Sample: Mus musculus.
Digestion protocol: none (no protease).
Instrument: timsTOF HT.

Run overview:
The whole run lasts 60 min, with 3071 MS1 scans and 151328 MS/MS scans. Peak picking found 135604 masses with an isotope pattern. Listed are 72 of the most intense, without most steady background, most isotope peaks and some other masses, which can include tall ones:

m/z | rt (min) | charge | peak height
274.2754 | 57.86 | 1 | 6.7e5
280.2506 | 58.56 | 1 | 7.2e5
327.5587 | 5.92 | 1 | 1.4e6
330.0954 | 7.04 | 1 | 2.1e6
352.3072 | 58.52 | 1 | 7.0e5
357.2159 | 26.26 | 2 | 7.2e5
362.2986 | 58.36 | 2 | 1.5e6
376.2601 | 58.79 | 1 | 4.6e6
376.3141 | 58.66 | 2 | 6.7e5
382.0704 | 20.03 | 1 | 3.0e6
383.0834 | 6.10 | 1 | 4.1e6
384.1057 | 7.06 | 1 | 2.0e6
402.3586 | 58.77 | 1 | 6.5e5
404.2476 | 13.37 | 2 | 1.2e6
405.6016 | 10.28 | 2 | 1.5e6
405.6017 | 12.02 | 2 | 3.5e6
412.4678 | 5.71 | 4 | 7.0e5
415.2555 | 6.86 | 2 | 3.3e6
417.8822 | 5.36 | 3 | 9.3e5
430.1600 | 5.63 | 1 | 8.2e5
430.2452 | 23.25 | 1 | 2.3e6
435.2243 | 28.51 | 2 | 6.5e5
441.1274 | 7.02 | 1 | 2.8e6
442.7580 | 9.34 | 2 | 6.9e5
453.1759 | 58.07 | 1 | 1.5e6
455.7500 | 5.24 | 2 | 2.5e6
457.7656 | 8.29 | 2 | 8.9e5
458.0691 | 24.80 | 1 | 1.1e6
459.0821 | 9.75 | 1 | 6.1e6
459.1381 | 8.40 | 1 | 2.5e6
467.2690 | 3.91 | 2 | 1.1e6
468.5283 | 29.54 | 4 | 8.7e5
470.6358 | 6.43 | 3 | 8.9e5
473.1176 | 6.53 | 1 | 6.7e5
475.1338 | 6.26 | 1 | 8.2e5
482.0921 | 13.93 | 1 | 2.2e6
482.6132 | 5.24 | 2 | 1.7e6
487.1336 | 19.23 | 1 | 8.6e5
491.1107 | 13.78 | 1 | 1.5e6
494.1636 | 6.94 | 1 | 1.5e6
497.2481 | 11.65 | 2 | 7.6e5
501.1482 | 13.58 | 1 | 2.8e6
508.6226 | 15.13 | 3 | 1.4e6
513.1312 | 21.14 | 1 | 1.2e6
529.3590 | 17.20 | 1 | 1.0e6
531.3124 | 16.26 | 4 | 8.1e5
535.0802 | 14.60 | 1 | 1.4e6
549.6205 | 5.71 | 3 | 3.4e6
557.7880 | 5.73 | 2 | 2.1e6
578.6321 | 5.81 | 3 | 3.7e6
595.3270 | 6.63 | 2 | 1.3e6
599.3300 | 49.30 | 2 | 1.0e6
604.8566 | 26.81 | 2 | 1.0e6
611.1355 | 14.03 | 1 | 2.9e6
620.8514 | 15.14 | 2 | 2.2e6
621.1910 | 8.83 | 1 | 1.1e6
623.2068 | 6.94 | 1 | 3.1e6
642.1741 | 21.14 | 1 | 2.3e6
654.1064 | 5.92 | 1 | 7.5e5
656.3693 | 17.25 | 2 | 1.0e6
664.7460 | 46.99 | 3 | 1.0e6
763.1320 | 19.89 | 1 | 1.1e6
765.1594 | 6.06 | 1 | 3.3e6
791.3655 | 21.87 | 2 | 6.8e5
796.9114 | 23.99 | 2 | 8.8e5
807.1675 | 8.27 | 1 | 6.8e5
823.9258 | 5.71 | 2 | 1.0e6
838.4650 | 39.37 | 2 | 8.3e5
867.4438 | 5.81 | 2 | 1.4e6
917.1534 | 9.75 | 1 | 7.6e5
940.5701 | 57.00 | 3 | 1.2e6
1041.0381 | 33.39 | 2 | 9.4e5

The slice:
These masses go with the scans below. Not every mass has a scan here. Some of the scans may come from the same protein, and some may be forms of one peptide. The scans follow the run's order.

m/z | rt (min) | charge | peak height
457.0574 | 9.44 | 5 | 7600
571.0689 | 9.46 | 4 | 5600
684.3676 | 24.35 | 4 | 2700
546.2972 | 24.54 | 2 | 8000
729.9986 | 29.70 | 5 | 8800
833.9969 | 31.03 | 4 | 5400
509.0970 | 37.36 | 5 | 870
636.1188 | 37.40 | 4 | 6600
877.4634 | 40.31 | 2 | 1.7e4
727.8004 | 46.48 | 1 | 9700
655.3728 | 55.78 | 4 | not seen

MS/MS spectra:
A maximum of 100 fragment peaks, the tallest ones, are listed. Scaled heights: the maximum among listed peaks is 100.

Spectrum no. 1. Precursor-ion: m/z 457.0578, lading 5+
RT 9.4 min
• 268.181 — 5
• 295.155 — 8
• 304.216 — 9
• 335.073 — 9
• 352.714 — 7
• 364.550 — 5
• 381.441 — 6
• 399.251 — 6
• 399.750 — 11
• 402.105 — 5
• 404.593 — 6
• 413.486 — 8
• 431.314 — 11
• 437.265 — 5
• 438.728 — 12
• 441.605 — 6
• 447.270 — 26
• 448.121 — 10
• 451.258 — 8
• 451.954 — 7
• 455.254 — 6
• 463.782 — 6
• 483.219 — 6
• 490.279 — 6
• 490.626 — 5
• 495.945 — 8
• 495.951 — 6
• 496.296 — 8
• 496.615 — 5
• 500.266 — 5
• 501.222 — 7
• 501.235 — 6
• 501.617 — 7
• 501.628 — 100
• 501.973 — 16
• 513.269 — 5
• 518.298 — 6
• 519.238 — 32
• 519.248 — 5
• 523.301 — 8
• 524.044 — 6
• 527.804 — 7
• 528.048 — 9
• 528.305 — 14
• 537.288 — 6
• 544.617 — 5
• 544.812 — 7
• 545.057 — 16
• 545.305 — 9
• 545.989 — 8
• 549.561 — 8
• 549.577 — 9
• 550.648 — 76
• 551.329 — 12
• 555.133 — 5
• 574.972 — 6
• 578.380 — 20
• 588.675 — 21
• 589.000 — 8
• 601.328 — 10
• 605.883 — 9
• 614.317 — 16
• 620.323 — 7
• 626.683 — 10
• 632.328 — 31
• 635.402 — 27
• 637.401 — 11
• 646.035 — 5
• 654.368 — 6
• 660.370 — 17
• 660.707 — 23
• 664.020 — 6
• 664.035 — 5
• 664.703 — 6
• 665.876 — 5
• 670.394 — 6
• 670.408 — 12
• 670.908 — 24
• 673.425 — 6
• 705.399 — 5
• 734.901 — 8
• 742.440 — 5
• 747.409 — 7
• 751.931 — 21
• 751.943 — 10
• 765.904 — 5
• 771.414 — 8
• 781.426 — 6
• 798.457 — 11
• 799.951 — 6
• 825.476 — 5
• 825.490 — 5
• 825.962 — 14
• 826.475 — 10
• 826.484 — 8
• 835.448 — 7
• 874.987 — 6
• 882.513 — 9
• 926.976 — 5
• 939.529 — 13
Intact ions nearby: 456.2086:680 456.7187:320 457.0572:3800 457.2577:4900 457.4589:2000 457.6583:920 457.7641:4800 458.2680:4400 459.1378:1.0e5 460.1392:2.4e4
Fragment assignments: {"431.314": "y3", "578.380": "y4", "635.402": "y5", "798.457": "y6", "463.782": "y7^2+", "605.883": "y9^2+", "670.408": "y10^2+", "447.270": "y10^3+", "751.931": "y11^2+", "501.628": "y11^3+", "825.476": "y12^2+", "550.648": "y12^3+", "939.529": "y14^2+", "626.683": "y14^3+", "660.370": "y15^3+", "519.238": "b5", "632.328": "b6", "781.426": "y6-NH3", "501.235": "b5-H2O", "614.317": "b6-H2O", "660.707": "y15^3+ isotope"}
Matches: {"SSKTDLFYERKKYGFKKR": "very strong"}

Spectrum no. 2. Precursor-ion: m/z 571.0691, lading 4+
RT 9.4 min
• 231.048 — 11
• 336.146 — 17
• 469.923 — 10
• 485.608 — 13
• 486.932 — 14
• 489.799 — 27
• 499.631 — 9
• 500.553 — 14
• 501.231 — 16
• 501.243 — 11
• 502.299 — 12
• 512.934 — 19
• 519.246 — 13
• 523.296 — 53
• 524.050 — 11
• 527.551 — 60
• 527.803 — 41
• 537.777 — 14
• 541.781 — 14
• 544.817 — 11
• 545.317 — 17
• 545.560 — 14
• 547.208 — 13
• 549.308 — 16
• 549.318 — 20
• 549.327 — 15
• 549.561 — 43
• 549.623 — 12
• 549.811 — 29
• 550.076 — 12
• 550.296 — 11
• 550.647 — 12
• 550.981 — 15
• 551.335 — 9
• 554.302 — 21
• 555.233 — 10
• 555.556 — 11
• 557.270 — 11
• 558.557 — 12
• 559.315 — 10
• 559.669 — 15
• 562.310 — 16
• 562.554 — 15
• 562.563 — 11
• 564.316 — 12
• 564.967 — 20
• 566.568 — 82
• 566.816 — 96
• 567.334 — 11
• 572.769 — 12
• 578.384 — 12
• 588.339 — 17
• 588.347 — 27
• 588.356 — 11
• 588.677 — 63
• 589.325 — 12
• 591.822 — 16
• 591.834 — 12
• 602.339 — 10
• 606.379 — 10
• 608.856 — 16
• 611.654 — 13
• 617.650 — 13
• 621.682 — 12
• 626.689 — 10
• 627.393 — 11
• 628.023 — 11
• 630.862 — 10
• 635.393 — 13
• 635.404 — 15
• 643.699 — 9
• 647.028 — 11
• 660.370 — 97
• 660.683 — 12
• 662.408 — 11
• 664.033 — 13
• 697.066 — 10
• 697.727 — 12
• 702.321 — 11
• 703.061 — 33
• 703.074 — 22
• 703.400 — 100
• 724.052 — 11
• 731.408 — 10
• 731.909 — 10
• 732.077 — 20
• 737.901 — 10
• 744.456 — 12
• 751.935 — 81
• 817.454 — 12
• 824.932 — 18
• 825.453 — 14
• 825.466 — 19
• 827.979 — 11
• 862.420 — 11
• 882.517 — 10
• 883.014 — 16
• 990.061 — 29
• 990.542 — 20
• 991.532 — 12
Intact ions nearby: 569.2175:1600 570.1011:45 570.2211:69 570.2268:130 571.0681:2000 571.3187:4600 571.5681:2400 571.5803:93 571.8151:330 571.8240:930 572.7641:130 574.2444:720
Same neutral mass as scan 1, in a different charge state and at about the same time. Shared peaks include scan 1's b5, y4, y5, y11^2+, y12^2+, y12^3+, y14^3+ and y15^3+.
Fragment assignments: {"578.384": "y4", "635.404": "y5", "751.935": "y11^2+", "825.466": "y12^2+", "550.647": "y12^3+", "588.339": "y13^3+", "626.689": "y14^3+", "990.061": "y15^2+", "660.370": "y15^3+", "527.551": "y16^4+", "732.077": "y17^3+", "549.308": "y17^4+", "519.246": "b5", "549.623": "b13^3+", "617.650": "b15^3+", "703.061": "b17^3+", "501.231": "b5-H2O", "566.568": "parent-H2O^4+", "566.816": "parent-NH3^4+", "527.803": "y16^4+ isotope", "550.981": "y12^3+ isotope"}
Matches: {"SSKTDLFYERKKYGFKKR": "very strong"}

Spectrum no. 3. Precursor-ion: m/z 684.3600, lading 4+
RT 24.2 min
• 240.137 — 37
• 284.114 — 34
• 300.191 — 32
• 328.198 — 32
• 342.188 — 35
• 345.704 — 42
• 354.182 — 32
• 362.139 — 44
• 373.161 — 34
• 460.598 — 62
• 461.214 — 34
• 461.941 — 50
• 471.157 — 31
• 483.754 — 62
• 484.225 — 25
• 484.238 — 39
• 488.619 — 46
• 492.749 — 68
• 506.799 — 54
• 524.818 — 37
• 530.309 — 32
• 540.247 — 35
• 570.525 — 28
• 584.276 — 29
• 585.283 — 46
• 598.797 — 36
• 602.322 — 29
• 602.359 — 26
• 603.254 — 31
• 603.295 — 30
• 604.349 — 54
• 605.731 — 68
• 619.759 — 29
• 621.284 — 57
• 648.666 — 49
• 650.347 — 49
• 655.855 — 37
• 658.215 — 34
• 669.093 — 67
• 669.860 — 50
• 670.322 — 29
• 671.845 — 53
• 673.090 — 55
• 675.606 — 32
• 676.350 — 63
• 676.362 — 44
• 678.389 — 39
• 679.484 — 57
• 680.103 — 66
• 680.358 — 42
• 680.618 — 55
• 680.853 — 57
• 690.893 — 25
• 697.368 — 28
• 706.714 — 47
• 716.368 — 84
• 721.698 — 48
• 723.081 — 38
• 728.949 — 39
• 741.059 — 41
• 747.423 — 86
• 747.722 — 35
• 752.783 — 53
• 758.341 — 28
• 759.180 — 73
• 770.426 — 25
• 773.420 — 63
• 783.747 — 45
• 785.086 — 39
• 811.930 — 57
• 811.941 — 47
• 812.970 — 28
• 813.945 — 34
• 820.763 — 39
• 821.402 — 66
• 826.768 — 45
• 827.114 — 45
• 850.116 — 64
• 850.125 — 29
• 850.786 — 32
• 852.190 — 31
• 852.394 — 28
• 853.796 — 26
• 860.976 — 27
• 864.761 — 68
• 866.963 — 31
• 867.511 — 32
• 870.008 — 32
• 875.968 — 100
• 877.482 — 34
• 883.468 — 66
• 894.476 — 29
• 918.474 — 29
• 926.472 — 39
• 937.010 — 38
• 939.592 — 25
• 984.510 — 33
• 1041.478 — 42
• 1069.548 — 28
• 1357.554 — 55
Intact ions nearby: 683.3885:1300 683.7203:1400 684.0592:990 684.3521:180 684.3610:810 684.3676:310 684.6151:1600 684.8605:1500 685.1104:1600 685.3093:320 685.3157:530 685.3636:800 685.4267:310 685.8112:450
Fragment assignments: {"524.818": "y8^2+", "460.598": "y11^3+", "747.423": "y12^2+", "811.941": "y13^2+", "875.968": "y14^2+", "741.059": "y19^3+", "783.747": "y20^3+", "850.116": "y22^3+", "492.749": "b9^2+", "866.963": "y14-H2O^2+", "584.276": "b5-NH3", "680.358": "b6-H2O", "484.238": "b9-NH3^2+", "680.103": "parent-NH3^4+"}
Matches: {"WAQKSPANTQENPAYKKYIRPLM": "strong"}

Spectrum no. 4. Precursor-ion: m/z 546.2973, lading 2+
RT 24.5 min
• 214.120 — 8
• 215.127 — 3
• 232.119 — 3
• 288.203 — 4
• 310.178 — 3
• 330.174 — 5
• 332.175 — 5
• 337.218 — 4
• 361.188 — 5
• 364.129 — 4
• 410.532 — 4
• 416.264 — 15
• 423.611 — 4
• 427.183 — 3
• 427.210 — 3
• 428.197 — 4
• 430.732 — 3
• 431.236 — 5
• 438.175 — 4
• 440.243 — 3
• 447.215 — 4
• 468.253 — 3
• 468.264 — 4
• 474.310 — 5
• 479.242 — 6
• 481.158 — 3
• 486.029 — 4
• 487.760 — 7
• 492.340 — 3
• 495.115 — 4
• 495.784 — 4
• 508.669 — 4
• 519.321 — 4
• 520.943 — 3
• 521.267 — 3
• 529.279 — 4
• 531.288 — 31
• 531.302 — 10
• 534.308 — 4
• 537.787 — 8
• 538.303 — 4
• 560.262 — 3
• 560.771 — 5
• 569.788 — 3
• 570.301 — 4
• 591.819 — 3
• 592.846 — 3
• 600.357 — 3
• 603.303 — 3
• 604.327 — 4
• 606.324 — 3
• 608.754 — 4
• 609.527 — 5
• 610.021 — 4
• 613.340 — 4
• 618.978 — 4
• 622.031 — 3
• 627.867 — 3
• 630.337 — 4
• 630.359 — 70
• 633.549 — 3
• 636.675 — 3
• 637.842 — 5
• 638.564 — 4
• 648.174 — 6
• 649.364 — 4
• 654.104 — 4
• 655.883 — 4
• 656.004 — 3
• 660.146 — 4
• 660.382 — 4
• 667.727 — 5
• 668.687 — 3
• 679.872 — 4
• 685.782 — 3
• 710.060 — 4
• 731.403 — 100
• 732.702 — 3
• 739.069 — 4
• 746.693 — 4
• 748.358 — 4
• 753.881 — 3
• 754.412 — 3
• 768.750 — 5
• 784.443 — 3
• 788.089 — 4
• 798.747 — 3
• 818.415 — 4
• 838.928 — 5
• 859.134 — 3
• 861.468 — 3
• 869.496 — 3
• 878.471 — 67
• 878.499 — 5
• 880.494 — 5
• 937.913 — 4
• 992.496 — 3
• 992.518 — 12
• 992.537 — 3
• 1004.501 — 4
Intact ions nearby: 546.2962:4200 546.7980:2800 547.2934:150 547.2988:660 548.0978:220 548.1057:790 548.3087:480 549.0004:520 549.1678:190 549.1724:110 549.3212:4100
Fragment assignments: {"288.203": "y2", "416.264": "y3", "531.288": "y4", "630.359": "y5", "731.403": "y6", "878.471": "y7", "992.518": "y8", "214.120": "b2", "361.188": "b3", "613.340": "y5-NH3", "430.732": "y7-H2O^2+", "487.760": "y8-H2O^2+", "537.787": "parent-NH3^2+"}
Matches: {"VNFTVDQIR": "very strong"}

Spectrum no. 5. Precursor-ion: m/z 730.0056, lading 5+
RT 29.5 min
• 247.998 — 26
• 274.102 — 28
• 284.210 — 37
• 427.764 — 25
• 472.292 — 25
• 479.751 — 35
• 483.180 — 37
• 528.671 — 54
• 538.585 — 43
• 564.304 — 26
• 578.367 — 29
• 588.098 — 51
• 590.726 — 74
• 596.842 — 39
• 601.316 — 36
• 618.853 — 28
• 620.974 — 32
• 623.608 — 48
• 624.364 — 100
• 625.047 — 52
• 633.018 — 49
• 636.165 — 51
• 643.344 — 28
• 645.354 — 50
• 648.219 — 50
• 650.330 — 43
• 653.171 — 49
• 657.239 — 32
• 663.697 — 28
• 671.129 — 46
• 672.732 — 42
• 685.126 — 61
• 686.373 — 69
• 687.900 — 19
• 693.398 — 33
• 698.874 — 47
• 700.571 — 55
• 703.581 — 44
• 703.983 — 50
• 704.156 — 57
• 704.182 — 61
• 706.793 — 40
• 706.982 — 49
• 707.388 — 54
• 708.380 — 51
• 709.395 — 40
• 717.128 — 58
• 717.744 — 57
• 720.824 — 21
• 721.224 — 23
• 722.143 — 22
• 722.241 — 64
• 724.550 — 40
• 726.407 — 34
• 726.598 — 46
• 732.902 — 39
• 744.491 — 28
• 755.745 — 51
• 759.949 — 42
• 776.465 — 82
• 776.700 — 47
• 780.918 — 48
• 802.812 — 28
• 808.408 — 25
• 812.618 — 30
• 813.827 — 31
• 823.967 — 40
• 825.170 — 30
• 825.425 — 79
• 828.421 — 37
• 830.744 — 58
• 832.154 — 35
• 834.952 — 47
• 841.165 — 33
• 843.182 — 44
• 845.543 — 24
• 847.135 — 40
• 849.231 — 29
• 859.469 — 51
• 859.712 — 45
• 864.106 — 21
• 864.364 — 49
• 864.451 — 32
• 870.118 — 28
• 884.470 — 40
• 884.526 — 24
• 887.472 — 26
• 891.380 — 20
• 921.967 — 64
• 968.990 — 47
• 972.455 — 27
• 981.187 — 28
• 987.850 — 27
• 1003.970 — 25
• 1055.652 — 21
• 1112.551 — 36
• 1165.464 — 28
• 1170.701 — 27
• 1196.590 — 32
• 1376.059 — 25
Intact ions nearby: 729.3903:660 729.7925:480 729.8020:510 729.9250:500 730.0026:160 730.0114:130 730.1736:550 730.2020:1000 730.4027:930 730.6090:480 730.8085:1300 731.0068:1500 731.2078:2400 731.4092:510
Fragment assignments: no ion series assigned
Matches: unassigned

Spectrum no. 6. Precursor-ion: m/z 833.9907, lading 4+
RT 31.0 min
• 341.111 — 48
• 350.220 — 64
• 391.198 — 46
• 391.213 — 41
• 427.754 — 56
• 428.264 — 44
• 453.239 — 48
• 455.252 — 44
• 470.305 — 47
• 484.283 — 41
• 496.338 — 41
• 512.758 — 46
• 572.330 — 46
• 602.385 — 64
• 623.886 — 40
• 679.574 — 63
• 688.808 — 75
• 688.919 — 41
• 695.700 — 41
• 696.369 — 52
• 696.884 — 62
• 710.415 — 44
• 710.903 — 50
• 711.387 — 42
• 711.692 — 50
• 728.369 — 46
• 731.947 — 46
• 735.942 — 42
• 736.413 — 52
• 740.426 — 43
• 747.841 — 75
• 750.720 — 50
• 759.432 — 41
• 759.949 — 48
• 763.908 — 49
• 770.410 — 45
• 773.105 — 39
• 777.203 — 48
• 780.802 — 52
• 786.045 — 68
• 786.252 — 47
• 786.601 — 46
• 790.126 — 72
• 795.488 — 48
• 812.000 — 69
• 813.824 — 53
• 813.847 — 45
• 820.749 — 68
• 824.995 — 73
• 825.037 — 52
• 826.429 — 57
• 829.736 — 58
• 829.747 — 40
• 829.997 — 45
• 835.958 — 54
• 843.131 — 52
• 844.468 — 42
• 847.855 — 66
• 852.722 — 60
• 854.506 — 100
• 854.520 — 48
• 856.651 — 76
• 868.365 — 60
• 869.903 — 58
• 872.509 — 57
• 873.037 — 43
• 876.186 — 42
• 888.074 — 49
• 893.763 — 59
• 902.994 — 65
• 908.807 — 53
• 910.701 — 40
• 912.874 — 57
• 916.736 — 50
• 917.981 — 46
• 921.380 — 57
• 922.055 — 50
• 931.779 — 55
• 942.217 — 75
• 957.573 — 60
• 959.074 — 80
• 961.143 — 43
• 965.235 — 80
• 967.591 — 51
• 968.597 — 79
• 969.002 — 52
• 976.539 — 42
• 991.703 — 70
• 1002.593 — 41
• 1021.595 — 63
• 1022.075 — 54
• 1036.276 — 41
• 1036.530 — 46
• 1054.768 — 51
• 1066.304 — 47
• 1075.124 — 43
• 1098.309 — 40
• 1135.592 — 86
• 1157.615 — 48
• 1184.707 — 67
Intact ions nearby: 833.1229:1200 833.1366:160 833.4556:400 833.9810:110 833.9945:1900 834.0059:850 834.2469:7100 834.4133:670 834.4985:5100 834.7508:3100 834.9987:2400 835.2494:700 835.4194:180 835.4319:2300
Fragment assignments: no ion series assigned
Matches: no reliable match

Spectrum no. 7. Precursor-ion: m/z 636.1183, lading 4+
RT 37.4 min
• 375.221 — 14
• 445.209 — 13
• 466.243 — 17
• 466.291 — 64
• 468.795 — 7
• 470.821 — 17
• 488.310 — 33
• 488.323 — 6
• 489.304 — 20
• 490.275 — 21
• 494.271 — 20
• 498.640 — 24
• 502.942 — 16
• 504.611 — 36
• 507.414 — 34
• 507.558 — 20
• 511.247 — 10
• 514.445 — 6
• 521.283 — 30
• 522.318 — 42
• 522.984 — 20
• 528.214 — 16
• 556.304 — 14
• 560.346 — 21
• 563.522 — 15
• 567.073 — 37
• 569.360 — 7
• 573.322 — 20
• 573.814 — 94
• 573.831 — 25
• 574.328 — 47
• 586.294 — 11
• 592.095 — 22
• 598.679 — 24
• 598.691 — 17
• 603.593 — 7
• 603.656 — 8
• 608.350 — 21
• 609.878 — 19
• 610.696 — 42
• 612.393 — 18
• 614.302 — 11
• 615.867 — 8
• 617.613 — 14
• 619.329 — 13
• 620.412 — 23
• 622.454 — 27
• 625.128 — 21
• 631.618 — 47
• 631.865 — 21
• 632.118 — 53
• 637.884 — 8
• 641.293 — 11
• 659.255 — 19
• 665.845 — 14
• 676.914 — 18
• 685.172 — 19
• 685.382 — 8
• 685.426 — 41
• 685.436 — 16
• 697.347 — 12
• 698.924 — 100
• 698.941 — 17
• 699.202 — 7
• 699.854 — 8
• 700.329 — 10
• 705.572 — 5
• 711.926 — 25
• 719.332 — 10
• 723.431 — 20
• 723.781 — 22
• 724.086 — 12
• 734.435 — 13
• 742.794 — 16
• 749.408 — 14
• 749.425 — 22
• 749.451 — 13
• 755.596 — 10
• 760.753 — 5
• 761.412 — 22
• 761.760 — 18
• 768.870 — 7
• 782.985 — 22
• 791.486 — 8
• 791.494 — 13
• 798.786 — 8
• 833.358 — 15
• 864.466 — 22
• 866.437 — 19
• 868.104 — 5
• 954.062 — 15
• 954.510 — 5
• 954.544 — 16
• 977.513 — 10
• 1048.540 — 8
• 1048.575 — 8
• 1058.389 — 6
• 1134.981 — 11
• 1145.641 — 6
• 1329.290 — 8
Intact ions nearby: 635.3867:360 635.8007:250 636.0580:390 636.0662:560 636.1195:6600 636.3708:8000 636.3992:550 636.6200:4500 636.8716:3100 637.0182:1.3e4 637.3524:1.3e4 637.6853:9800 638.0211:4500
Fragment assignments: {"375.221": "y3", "488.310": "y4", "749.425": "y6", "864.466": "y7", "977.513": "y8", "1048.575": "y9", "1145.641": "y10", "573.322": "y10^2+", "698.924": "b12^2+", "466.291": "b12^3+", "498.640": "b13^3+", "782.985": "b14^2+", "522.318": "b14^3+", "954.062": "b17^2+", "685.382": "b18^3+", "761.412": "b20^3+", "631.618": "parent-H2O^4+", "631.865": "parent-NH3^4+", "632.118": "parent-NH3^4+ isotope"}
Matches: {"ETRKRKGLKEGIPALDNFLDKL": "strong"}

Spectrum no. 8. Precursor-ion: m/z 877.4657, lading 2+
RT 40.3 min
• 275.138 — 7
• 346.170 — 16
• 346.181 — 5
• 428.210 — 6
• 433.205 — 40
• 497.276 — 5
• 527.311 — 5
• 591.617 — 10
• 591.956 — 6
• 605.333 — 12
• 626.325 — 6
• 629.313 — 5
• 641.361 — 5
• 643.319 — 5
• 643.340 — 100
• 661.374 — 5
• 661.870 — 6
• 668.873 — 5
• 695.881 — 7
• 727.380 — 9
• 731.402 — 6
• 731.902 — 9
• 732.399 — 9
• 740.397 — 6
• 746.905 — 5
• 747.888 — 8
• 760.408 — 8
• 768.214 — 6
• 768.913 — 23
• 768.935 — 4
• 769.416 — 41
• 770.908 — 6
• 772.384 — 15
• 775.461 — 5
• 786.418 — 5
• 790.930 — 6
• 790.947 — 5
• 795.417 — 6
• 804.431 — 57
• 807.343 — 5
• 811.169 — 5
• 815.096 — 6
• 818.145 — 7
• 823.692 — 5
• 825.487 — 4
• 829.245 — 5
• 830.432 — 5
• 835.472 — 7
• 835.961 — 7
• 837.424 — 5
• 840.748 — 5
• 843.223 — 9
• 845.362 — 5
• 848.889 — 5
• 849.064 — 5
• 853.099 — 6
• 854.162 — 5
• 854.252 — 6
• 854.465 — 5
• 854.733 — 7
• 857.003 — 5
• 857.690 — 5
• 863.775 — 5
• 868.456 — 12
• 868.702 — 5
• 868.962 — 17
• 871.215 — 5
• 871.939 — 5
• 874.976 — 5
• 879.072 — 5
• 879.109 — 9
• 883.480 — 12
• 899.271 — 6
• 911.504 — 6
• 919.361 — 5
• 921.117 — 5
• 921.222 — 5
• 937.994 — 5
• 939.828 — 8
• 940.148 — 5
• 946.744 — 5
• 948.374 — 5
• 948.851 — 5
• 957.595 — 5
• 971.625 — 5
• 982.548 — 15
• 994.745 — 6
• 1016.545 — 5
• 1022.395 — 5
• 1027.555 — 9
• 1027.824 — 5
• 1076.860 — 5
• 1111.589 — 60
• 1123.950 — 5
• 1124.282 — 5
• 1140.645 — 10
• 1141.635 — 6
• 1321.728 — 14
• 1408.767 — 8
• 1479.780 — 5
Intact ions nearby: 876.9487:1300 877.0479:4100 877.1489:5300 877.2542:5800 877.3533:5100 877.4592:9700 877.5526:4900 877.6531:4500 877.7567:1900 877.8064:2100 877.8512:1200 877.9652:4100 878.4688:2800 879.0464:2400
Fragment assignments: {"275.138": "y3", "346.170": "y4", "433.205": "y5", "643.340": "y7", "772.384": "y8", "1027.555": "y10", "1140.645": "y11", "428.210": "b5", "727.380": "b7", "883.480": "b8", "982.548": "b9", "1111.589": "b10", "1321.728": "b12", "661.374": "b12^2+", "1408.767": "b13", "1479.780": "b14", "740.397": "b14^2+", "768.913": "b15^2+", "804.431": "b16^2+", "626.325": "y7-NH3", "695.881": "b13-H2O^2+", "731.402": "b14-H2O^2+", "760.408": "b15-NH3^2+", "795.417": "b16-H2O^2+", "868.456": "parent-H2O^2+", "868.962": "parent-NH3^2+", "497.276": "internal PLSAGA", "661.870": "b12^2+ isotope", "731.902": "b14-H2O^2+ isotope", "732.399": "b14-H2O^2+ 2nd isotope", "769.416": "b15^2+ isotope"}
Matches: {"AEGGLWLRVEPLSAGAQ": "very strong"}

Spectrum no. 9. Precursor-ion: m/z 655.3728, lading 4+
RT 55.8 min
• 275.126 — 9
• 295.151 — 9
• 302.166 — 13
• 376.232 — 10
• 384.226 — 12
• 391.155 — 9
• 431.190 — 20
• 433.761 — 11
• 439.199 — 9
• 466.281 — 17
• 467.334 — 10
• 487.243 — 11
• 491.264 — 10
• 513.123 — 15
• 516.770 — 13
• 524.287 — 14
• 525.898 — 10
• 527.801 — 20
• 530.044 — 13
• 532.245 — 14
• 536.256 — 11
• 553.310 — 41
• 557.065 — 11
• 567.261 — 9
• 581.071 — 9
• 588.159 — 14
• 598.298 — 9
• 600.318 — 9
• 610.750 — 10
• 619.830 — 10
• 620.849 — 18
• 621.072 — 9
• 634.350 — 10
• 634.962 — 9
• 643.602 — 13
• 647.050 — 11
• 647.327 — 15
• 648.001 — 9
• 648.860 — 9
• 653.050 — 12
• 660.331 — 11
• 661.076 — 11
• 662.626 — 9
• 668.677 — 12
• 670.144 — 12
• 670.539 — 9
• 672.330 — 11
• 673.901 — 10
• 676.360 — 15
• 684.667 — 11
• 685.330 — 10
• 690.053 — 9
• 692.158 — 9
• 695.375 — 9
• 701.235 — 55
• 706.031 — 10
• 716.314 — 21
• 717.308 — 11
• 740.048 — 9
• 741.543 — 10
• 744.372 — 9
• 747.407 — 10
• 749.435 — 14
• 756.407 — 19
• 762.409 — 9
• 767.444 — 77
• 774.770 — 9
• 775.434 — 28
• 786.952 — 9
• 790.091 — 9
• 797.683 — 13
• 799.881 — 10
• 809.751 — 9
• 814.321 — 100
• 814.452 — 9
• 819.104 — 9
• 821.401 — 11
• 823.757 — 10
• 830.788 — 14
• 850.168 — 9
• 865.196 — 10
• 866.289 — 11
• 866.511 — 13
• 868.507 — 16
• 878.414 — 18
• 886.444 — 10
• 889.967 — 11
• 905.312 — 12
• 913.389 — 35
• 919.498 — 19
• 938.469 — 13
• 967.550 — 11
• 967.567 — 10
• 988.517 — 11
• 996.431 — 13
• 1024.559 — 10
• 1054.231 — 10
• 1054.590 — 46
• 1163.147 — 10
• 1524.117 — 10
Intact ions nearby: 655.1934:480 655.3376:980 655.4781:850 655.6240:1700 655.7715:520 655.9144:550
Fragment assignments: {"466.281": "y3", "553.310": "y4", "767.444": "y6", "384.226": "y6^2+", "866.511": "y7", "433.761": "y7^2+", "967.550": "y8", "1054.590": "y9", "527.801": "y9^2+", "634.350": "y11^2+", "676.360": "b13^2+", "749.435": "y6-H2O", "1024.559": "b20-H2O^2+"}
Matches: {"TPAVHASLDKFLANVSTVLTSKYR": "strong"}

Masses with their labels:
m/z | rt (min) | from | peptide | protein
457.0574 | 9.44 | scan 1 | SSKTDLFYERKKYGFKKR | Phf5a
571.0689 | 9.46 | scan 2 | SSKTDLFYERKKYGFKKR | Phf5a
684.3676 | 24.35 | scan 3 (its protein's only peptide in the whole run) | WAQKSPANTQENPAYKKYIRPLM | Acox2 (rests on one peptide)
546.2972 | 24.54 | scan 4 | VNFTVDQIR | Eef2
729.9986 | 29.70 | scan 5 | unassigned | -
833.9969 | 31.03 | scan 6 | unassigned | -
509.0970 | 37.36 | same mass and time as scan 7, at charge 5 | ETRKRKGLKEGIPALDNFLDKL | Eef2
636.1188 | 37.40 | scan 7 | ETRKRKGLKEGIPALDNFLDKL | Eef2
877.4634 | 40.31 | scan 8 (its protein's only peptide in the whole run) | AEGGLWLRVEPLSAGAQ | Cyp4f13 (rests on one peptide)
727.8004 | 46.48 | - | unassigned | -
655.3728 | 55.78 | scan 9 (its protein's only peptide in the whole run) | TPAVHASLDKFLANVSTVLTSKYR | HBA of Bos taurus (or a close relative), a contaminant (rests on one peptide)

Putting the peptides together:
- Scans 4 and 7: 2 peptides of Elongation factor 2 (Eef2, P58252). These scans cover residues 2-10 and 837-858 of its 858 residues.